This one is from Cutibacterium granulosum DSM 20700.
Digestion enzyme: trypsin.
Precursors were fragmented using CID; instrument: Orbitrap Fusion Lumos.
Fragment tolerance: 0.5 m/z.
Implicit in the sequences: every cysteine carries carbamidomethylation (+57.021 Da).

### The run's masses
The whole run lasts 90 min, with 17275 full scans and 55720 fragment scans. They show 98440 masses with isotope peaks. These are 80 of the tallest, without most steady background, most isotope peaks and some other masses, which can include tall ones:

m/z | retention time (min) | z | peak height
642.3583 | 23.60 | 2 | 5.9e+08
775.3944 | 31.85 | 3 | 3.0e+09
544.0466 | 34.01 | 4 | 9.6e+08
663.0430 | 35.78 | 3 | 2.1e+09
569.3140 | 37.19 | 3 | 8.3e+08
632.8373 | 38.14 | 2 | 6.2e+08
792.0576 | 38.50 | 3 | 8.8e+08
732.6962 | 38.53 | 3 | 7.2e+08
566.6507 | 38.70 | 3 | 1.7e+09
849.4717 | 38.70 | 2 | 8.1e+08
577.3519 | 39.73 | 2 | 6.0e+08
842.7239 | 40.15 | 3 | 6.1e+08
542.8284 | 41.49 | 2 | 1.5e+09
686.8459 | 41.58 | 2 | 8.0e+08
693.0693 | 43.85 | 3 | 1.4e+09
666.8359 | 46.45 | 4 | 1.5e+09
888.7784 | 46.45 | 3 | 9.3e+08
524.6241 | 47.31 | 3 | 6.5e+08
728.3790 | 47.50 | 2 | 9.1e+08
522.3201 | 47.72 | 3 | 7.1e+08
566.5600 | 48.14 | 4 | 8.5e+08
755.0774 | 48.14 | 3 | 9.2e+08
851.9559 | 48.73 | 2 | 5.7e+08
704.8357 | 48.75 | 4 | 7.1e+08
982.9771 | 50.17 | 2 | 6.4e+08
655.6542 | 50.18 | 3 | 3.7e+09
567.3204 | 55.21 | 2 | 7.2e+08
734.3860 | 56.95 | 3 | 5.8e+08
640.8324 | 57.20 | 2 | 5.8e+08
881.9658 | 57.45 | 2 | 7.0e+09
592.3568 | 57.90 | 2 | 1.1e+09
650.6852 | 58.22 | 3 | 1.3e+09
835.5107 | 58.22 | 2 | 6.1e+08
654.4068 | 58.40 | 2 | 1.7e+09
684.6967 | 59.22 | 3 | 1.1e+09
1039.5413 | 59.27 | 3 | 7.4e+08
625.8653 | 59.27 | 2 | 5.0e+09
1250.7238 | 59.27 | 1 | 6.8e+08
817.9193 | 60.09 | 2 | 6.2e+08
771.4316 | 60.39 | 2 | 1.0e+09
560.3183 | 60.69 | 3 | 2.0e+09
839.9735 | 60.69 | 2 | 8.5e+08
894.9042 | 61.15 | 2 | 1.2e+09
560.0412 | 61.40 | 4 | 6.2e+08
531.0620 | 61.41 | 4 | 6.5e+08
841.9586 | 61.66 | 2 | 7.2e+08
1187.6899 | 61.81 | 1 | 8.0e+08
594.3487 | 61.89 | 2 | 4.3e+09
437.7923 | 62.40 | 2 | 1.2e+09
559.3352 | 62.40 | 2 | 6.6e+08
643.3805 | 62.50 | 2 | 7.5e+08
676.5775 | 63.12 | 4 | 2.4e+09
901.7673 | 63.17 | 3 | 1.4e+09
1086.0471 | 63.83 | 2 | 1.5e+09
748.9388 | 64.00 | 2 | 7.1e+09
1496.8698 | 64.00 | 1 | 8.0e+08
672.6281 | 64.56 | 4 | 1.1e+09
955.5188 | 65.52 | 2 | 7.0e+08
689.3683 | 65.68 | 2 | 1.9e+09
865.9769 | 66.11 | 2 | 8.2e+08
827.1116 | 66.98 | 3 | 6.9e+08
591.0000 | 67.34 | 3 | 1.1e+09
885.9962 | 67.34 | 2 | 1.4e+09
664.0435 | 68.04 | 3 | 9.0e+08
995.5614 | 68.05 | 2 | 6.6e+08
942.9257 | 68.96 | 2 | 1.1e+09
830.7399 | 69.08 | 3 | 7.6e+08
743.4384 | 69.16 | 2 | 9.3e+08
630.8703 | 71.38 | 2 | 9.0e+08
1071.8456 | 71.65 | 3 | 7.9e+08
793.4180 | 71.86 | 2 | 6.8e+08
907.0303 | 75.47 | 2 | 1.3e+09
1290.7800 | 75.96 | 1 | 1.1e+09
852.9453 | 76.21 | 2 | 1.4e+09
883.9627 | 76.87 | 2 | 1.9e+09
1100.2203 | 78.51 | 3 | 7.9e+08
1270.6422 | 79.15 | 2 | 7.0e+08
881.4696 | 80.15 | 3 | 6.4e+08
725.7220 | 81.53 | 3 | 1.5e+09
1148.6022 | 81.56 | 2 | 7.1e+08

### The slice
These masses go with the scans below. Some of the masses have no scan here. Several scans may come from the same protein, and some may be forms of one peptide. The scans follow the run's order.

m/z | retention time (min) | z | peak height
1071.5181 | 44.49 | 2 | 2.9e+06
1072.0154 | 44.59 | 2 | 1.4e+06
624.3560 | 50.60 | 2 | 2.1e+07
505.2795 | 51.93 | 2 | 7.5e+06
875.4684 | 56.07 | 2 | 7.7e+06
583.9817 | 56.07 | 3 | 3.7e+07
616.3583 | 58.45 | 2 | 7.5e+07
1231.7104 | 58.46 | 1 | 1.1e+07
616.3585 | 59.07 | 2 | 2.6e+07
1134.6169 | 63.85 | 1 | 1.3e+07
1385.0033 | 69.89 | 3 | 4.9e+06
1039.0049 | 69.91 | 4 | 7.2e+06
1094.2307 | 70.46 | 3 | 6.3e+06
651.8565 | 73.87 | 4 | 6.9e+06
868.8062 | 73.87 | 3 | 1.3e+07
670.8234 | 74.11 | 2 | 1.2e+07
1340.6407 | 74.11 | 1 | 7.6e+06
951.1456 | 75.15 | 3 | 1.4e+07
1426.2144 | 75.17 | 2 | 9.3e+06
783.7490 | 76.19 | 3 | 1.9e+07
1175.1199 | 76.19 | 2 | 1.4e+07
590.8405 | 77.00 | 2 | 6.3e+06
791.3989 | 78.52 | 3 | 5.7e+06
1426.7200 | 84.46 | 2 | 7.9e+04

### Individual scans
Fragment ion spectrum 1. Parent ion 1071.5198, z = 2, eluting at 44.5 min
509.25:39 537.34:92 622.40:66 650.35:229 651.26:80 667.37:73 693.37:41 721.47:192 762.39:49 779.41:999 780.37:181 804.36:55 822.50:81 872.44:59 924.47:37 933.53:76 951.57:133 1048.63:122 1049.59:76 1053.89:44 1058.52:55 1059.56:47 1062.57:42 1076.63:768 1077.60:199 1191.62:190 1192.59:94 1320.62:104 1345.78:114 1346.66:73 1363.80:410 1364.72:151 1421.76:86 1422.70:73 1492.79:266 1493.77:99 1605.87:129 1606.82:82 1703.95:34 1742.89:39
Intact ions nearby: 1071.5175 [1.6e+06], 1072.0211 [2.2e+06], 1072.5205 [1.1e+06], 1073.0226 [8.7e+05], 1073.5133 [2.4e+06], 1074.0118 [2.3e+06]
Call: AAAWHLATEDPTVPNETYR
Assignment confidence: near certain
Matched peaks:
a5	509.25
b5	537.34
a6	622.40
b6	650.35
b6 isotope	651.26
a7	693.37
b7	721.47
y6-NH3	762.39
y6	779.41
y6 isotope	780.37
b8-H2O	804.36
b8	822.50
b9-H2O	933.53
b9	951.57
b10-H2O	1048.63
y9-H2O	1058.52
precursor-H2O++	1062.57
y9	1076.63
y9 isotope	1077.60
y10	1191.62
y10 isotope	1192.59
y11	1320.62
b13-H2O	1345.78
b13-H2O isotope	1346.66
b13	1363.80
b13 isotope	1364.72
y12	1421.76
y12 isotope	1422.70
y13	1492.79
y13 isotope	1493.77
y14	1605.87
y14 isotope	1606.82
b16	1703.95
y15	1742.89

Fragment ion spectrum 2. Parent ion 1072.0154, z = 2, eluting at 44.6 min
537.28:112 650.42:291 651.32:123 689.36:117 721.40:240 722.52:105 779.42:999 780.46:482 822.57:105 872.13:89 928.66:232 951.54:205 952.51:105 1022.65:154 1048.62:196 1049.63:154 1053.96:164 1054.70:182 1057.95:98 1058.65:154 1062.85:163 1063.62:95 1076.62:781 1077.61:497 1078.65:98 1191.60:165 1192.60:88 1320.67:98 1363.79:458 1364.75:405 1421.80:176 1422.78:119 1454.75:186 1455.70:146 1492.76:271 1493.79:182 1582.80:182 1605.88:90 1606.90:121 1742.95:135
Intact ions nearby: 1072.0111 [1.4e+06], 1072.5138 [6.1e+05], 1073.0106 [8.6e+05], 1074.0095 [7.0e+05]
Call: AAAWHLATEDPTVPNETYR selected as M+1
Assignment confidence: very likely
Matched peaks:
b5	537.28
b6	650.42
b6 isotope	651.32
b7	721.40
b7 isotope	722.52
y6	779.42
y6 isotope	780.46
b8	822.57
y15++	872.13
b9	951.54
b9 isotope	952.51
b10-H2O	1048.62
b10-H2O isotope	1049.63
y9-H2O	1058.65
precursor-H2O++	1062.85
y9	1076.62
y9 isotope	1077.61
y10	1191.60
y10 isotope	1192.60
y11	1320.67
b13	1363.79
b13 isotope	1364.75
y12	1421.80
y12 isotope	1422.78
y13	1492.76
y13 isotope	1493.79
y14	1605.88
y15	1742.95

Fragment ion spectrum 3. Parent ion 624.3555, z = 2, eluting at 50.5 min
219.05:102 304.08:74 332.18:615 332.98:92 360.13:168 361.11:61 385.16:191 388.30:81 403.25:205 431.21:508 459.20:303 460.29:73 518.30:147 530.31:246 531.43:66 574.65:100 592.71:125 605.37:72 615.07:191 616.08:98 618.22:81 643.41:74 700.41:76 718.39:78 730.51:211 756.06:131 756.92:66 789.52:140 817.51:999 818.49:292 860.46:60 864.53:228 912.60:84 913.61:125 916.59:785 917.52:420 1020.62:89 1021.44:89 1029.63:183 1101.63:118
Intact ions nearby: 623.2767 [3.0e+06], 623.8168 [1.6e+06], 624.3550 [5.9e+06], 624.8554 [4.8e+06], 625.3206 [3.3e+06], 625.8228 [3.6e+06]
Call: M(+15.99)ALVSSLAAQLK
Assignment confidence: near certain
Matched peaks:
b2	219.05
a3	304.08
b3	332.18
y3	388.30
a4	403.25
b4	431.21
y4	459.20
y4 isotope	460.29
b5	518.30
y5	530.31
y5 isotope	531.43
b6	605.37
y6	643.41
b7-H2O	700.41
b7	718.39
y7	730.51
b8	789.52
y8	817.51
y8 isotope	818.49
b9	860.46
y9	916.59
y9 isotope	917.52
y10	1029.63
b11	1101.63

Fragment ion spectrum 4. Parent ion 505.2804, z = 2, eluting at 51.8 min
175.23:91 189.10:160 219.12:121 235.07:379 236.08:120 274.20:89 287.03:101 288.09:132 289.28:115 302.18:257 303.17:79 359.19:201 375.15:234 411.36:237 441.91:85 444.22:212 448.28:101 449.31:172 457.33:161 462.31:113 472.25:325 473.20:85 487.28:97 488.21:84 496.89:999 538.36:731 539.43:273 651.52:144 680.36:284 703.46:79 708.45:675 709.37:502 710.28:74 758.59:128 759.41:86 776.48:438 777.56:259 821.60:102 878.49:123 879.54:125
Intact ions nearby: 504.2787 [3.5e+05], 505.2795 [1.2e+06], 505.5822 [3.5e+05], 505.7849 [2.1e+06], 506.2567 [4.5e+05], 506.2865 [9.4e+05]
Call: MGIGIYSLR
Assignment confidence: near certain
Matched peaks:
y1	175.23
b2	189.10
a3	274.20
y2	288.09
b3	302.18
b4	359.19
y3	375.15
y7++	411.36
b5	472.25
b5 isotope	473.20
y4	538.36
y4 isotope	539.43
y5	651.52
y6	708.45
y7	821.60
y8	878.49

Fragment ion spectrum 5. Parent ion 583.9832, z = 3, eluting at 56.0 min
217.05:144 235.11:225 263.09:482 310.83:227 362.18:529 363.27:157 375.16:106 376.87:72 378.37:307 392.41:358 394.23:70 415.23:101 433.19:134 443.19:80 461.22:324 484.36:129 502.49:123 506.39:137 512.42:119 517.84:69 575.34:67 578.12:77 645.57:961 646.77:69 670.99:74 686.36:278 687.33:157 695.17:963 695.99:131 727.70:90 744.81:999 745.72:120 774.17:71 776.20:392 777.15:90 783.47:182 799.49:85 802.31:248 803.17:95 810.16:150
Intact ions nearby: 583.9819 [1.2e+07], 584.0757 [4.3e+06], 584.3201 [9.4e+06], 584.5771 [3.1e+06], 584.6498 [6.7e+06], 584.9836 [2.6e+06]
Call: FDVVQSASERFPVLR
Assignment confidence: near certain
Matched peaks:
a2	235.11
b2	263.09
b3	362.18
b3 isotope	363.27
y6++	394.23
b4-H2O	443.19
b4	461.22
y4	484.36
y8++	502.49
precursor-H2O+++	578.12
y11++	645.57
y12++	695.17
y13++	744.81
y14++	802.31

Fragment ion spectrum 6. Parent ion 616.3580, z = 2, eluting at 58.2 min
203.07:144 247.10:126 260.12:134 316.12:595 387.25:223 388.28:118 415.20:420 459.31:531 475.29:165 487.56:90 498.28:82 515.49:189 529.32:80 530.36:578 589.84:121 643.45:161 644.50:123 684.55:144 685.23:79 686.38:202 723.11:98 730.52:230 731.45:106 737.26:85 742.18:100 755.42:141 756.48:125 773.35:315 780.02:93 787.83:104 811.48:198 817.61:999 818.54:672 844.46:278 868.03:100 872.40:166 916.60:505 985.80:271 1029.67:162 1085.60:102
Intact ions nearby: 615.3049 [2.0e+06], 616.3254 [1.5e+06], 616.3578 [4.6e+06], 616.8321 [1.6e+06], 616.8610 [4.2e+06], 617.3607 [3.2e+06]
Relative to scan 3, this peptide measures about 16.00 Da lighter. The peaks in common include scan 3's y3, y4, y5, y6, y7, y8, y9 and y10. Moved by the same mass: that scan's b2 to 203.07, b3 to 316.12, b4 to 415.20, b8 to 773.35, b9 to 844.46.
Call: MALVSSLAAQLK
Assignment confidence: near certain
Matched peaks:
b2	203.07
y2	260.12
b3	316.12
a4	387.25
y3	388.28
b4	415.20
y4	459.31
y10++	515.49
y5	530.36
y6	643.45
b7-NH3	685.23
y7	730.52
y7 isotope	731.45
b8-H2O	755.42
b8	773.35
y8	817.61
y8 isotope	818.54
b9	844.46
y9	916.60
y10	1029.67
b11	1085.60

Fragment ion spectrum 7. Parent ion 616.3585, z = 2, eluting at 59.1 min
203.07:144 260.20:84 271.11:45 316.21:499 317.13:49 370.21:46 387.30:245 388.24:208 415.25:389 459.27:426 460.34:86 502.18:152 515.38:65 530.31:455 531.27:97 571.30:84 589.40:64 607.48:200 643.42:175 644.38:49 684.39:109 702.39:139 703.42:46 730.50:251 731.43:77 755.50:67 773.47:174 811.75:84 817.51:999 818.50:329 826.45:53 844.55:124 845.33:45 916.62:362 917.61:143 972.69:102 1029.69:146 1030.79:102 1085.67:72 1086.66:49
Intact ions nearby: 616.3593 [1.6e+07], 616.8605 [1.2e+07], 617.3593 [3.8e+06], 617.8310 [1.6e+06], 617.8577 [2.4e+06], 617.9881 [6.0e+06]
The same precursor as scan 6. Shared peaks include scan 6's y4, y5, y6, y7, y8, y9, y10 and y10++.
Call: MALVSSLAAQLK
Assignment confidence: near certain
Matched peaks:
b2	203.07
y2	260.20
b3	316.21
y3-H2O	370.21
a4	387.30
y3	388.24
b4	415.25
y4	459.27
y4 isotope	460.34
b5	502.18
y10++	515.38
y5	530.31
y5 isotope	531.27
b6-H2O	571.30
b6	589.40
precursor-H2O++	607.48
y6	643.42
y6 isotope	644.38
b7-H2O	684.39
b7	702.39
b7 isotope	703.42
y7	730.50
y7 isotope	731.43
b8-H2O	755.50
b8	773.47
y8	817.51
y8 isotope	818.50
b9-H2O	826.45
b9	844.55
y9	916.62
y9 isotope	917.61
y10	1029.69
y10 isotope	1030.79
b11	1085.67
b11 isotope	1086.66

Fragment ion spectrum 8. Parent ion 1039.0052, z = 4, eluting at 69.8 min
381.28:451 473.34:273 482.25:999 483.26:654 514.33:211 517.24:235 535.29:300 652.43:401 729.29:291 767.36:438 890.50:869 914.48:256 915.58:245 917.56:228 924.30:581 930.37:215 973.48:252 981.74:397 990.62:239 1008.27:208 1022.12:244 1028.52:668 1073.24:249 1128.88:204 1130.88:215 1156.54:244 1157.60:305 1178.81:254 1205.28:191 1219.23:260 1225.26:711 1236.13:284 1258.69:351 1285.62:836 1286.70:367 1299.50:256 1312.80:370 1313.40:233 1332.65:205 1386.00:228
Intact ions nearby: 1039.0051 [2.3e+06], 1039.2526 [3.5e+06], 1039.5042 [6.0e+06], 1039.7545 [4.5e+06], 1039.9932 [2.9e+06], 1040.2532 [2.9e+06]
Call: KTWGYTQDQLPTTHPIAADMVDLDAVEQNFDGITYAK
Assignment confidence: very likely
Matched peaks:
y3	381.28
b4	473.34
y4	482.25
y6	652.43
y7	767.36
y8	914.48
y9	1028.52
b20++	1128.88
y10	1156.54
y11	1285.62
y11 isotope	1286.70
b35+++	1312.80

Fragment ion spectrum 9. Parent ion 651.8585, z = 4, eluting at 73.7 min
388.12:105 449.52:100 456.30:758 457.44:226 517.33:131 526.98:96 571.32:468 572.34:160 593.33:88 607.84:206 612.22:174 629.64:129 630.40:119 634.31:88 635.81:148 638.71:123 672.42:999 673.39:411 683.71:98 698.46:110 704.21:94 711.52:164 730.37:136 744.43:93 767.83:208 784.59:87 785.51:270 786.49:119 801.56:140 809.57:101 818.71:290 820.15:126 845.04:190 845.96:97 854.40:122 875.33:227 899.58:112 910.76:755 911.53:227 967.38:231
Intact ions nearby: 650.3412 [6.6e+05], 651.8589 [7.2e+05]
Call: VRLDDVSLATLEAHIDAITDPLAR
Assignment confidence: very likely
Matched peaks:
y4	456.30
y4 isotope	457.44
y5	571.32
y5 isotope	572.34
y6	672.42
y6 isotope	673.39
b6	698.46
y13++	711.52
y7	785.51
y7 isotope	786.49
y15++	818.71
b16++	875.33
y17++ or b17++	910.76
b18++	967.38

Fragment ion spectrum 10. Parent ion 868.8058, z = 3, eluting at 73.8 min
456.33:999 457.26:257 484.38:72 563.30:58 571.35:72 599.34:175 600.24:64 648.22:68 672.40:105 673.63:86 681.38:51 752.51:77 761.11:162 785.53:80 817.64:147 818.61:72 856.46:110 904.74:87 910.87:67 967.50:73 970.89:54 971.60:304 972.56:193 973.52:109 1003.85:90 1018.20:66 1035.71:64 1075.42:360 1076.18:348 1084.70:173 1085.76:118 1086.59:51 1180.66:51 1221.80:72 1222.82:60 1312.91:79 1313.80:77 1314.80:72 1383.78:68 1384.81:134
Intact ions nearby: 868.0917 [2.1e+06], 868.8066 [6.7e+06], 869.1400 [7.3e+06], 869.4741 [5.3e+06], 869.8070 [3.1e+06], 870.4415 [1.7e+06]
The same neutral mass as scan 9, at another charge and at about the same time. Shared peaks include that scan's y4, y5 and y6.
Call: VRLDDVSLATLEAHIDAITDPLAR
Assignment confidence: near certain
Matched peaks:
y4	456.33
y4 isotope	457.26
b4	484.38
y5	571.35
b5	599.34
b5 isotope	600.24
y6	672.40
b6-NH3	681.38
b14++	761.11
y7 or b7	785.53
b15++	817.64
y8	856.46
y9	971.60
y9 isotope	972.56
y19++	1003.85
b20++	1075.42
y10	1084.70
y10 isotope	1085.76
y11	1221.80
y11 isotope	1222.82
b12	1312.91
b12 isotope	1313.80
b13	1383.78

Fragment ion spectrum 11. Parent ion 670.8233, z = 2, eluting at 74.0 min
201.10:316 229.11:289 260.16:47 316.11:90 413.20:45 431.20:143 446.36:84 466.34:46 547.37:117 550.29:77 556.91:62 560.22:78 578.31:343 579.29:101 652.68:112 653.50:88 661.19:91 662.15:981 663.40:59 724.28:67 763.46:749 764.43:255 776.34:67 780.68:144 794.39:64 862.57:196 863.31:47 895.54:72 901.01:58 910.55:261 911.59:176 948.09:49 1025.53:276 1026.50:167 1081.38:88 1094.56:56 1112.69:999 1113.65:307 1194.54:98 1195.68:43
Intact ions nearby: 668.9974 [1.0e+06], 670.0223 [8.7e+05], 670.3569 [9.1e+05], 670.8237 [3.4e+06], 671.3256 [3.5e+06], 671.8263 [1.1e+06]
Call: DLSDFTDTWLK
Assignment confidence: near certain
Matched peaks:
a2	201.10
b2	229.11
y2	260.16
b3	316.11
b4-H2O	413.20
b4	431.20
y3	446.36
y4	547.37
a5	550.29
y9++	556.91
b5-H2O	560.22
b5	578.31
b5 isotope	579.29
precursor-H2O++	662.15
y6	763.46
y6 isotope	764.43
b7-H2O	776.34
b7	794.39
b8	895.54
y7	910.55
y7 isotope	911.59
y8	1025.53
y8 isotope	1026.50
b9	1081.38
y9-H2O	1094.56
y9	1112.69
y9 isotope	1113.65
b10	1194.54
b10 isotope	1195.68

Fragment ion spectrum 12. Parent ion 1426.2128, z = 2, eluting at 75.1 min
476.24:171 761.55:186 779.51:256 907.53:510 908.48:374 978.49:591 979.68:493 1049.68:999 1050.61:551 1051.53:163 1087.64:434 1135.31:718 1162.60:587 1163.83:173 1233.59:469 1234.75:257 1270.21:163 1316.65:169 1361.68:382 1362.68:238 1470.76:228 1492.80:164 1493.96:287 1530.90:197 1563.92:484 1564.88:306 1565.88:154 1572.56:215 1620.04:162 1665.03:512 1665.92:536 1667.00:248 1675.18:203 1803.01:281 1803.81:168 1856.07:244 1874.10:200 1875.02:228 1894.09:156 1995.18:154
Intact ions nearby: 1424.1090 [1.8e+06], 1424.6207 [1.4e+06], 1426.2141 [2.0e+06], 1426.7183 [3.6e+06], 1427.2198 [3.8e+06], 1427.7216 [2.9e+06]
Call: LVTTGLGSETDLTAMQALAAQATMATER
Assignment confidence: very likely
Matched peaks:
y4	476.24
y7-H2O	761.55
y7	779.51
y8	907.53
y8 isotope	908.48
y9	978.49
y10	1049.68
y10 isotope	1050.61
y11	1162.60
y12	1233.59
y12 isotope	1234.75
y13	1361.68
y13 isotope	1362.68
y14	1492.80
y15	1563.92
y15 isotope	1564.88
y16	1665.03
y16 isotope	1665.92
b18	1803.01
b18 isotope	1803.81
b19-H2O	1856.07
b19	1874.10
b19 isotope	1875.02

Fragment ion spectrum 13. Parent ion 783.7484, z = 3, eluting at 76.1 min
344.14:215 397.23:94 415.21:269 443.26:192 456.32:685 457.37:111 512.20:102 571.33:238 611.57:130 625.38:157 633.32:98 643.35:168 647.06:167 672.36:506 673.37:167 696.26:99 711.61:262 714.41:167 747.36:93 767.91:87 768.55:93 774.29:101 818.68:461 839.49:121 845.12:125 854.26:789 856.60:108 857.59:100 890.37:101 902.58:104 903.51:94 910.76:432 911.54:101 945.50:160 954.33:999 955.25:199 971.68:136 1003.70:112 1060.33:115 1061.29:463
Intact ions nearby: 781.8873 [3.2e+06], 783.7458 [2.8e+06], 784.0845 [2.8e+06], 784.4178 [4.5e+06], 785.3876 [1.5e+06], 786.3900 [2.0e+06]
Against scan 10, the neutral mass is about 255.17 Da lighter. Recurring here: that scan's y4, y5, y6, y8, y9 and y19++. Shifted by that mass, divided by the ion's charge: scan 10's b5 to 344.14 (b3 here), b14++ to 633.32 (b12++ here).
Call: LDDVSLATLEAHIDAITDPLAR
Assignment confidence: near certain
Matched peaks:
b3	344.14
a4	415.21
b4	443.26
y4	456.32
y4 isotope	457.37
y5	571.33
y11++	611.57
b6-H2O	625.38
b12++	633.32
b6	643.35
y12++	647.06
y6	672.36
y6 isotope	673.37
y13++	711.61
b7	714.41
b14++	747.36
y14++	767.91
y15++	818.68
b16++ or y8-NH3	839.49
y16-H2O++	845.12
y16++	854.26
y8	856.60
y17++	910.76
y18++	954.33
y9	971.68
y19++	1003.70
y20++	1061.29

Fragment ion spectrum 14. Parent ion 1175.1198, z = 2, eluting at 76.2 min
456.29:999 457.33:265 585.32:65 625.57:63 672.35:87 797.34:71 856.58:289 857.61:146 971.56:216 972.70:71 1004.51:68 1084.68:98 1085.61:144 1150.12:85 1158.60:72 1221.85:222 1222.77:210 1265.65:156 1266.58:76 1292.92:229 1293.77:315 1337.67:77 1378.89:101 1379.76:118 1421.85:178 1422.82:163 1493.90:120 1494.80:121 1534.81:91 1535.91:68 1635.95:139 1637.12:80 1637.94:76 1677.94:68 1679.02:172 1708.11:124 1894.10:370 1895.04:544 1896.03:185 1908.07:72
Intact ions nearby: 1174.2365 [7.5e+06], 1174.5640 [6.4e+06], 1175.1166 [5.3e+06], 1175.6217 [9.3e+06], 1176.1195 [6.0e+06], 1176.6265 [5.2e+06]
The same neutral mass as scan 13, in a different charge state and at about the same time. Recurring here: that scan's y4, y6, y8 and y9.
Call: LDDVSLATLEAHIDAITDPLAR
Assignment confidence: very likely
Matched peaks:
y4	456.29
y4 isotope	457.33
b6-H2O	625.57
y6	672.35
b8-H2O	797.34
y8	856.58
y8 isotope	857.61
y9	971.56
y9 isotope	972.70
y10	1084.68
y11	1221.85
y11 isotope	1222.77
b12	1265.65
b12 isotope	1266.58
y12	1292.92
b13	1378.89
y13	1421.85
y13 isotope	1422.82
b14	1493.90
b14 isotope	1494.80
y14	1534.81
y14 isotope	1535.91
y15	1635.95
y15 isotope	1637.12
b16	1677.94
b18	1894.10

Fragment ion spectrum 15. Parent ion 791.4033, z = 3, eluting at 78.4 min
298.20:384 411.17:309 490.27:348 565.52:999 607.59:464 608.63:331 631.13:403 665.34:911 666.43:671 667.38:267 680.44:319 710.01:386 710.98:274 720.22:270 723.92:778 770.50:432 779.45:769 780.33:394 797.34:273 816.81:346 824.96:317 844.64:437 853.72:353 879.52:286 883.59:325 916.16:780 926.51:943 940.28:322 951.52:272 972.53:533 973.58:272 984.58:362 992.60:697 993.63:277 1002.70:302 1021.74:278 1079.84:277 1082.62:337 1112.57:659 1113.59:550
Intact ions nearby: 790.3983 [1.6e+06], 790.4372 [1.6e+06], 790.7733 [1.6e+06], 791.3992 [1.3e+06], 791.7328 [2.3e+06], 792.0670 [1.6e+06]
Call: DVTILHELAHMWFGDLVTM(+15.99)K
Assignment confidence: very likely
Matched peaks:
b3-H2O	298.20
b10++	565.52
b11++	631.13
y18+++	720.22
b12++	723.92
y7	779.45
y7 isotope	780.33
b13++	797.34
b15++	883.59
y15++	916.16
y8	926.51
b16++	940.28
y16++	972.53
b9	992.60
b9 isotope	993.63
y18++	1079.84
y9	1112.57

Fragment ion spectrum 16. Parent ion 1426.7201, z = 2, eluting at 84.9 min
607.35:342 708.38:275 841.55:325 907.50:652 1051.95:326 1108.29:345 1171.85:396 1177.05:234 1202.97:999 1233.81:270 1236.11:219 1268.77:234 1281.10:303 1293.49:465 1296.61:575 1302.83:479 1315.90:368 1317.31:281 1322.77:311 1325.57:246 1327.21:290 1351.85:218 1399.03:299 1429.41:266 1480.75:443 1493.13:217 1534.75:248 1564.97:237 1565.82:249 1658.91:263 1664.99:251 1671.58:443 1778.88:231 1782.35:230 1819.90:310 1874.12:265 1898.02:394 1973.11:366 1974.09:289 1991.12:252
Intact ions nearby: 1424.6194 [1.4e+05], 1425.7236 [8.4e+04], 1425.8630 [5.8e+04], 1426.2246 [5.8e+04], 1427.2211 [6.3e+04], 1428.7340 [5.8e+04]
Call: LVTTGLGSETDLTAMQALAAQATMATER selected as M+1
Assignment confidence: toss-up
Matched peaks:
y5	607.35
y6	708.38
y8	907.50
y12	1233.81
y16	1664.99
b19	1874.12

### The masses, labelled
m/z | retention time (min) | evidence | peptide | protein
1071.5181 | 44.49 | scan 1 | AAAWHLATEDPTVPNETYR | Aminopeptidase N (A0A9X5R413)
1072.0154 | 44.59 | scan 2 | AAAWHLATEDPTVPNETYR selected as M+1 | Aminopeptidase N (A0A9X5R413)
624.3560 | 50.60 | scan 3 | M(+15.99)ALVSSLAAQLK | Aminopeptidase N (A0A9X5R413)
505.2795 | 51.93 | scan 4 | MGIGIYSLR | Aminopeptidase N (A0A9X5R413)
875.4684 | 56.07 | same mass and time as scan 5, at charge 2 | FDVVQSASERFPVLR | Aminopeptidase N (A0A9X5R413)
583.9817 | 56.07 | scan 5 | FDVVQSASERFPVLR | Aminopeptidase N (A0A9X5R413)
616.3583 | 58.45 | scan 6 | MALVSSLAAQLK | Aminopeptidase N (A0A9X5R413)
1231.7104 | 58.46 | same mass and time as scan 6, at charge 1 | MALVSSLAAQLK | Aminopeptidase N (A0A9X5R413)
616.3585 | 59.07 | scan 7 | MALVSSLAAQLK | Aminopeptidase N (A0A9X5R413)
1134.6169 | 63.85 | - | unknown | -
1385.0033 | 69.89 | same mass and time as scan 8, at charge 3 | KTWGYTQDQLPTTHPIAADMVDLDAVEQNFDGITYAK | Aminopeptidase N (A0A9X5R413)
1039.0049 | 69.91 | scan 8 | KTWGYTQDQLPTTHPIAADMVDLDAVEQNFDGITYAK | Aminopeptidase N (A0A9X5R413)
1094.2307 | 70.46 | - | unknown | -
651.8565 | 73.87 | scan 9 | VRLDDVSLATLEAHIDAITDPLAR | Aminopeptidase N (A0A9X5R413)
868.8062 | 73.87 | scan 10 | VRLDDVSLATLEAHIDAITDPLAR | Aminopeptidase N (A0A9X5R413)
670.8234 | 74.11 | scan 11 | DLSDFTDTWLK | Aminopeptidase N (A0A9X5R413)
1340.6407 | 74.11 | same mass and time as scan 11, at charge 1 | DLSDFTDTWLK | Aminopeptidase N (A0A9X5R413)
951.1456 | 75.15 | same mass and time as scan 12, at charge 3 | LVTTGLGSETDLTAMQALAAQATMATER | Aminopeptidase N (A0A9X5R413)
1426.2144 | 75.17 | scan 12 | LVTTGLGSETDLTAMQALAAQATMATER | Aminopeptidase N (A0A9X5R413)
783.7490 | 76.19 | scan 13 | LDDVSLATLEAHIDAITDPLAR | Aminopeptidase N (A0A9X5R413)
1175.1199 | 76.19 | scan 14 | LDDVSLATLEAHIDAITDPLAR | Aminopeptidase N (A0A9X5R413)
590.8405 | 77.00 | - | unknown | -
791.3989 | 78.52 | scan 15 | DVTILHELAHMWFGDLVTM(+15.99)K | Aminopeptidase N (A0A9X5R413)
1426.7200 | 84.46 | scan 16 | LVTTGLGSETDLTAMQALAAQATMATER selected as M+1 (only a guess) | Aminopeptidase N (A0A9X5R413), if the peptide is right

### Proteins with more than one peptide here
- Scans 1, 2, 3, 4, 5, 6, 7, 8, 9, 10, 11, 12, 13, 14 and 15: 10 peptides of Aminopeptidase N (L860_02680, A0A9X5R413). These scans cover residues 303-322, 363-399, 448-458, 480-494, 498-506, 551-574, 598-625, 637-648 and 744-762 of its 865 residues. Scan 16 may belong here too.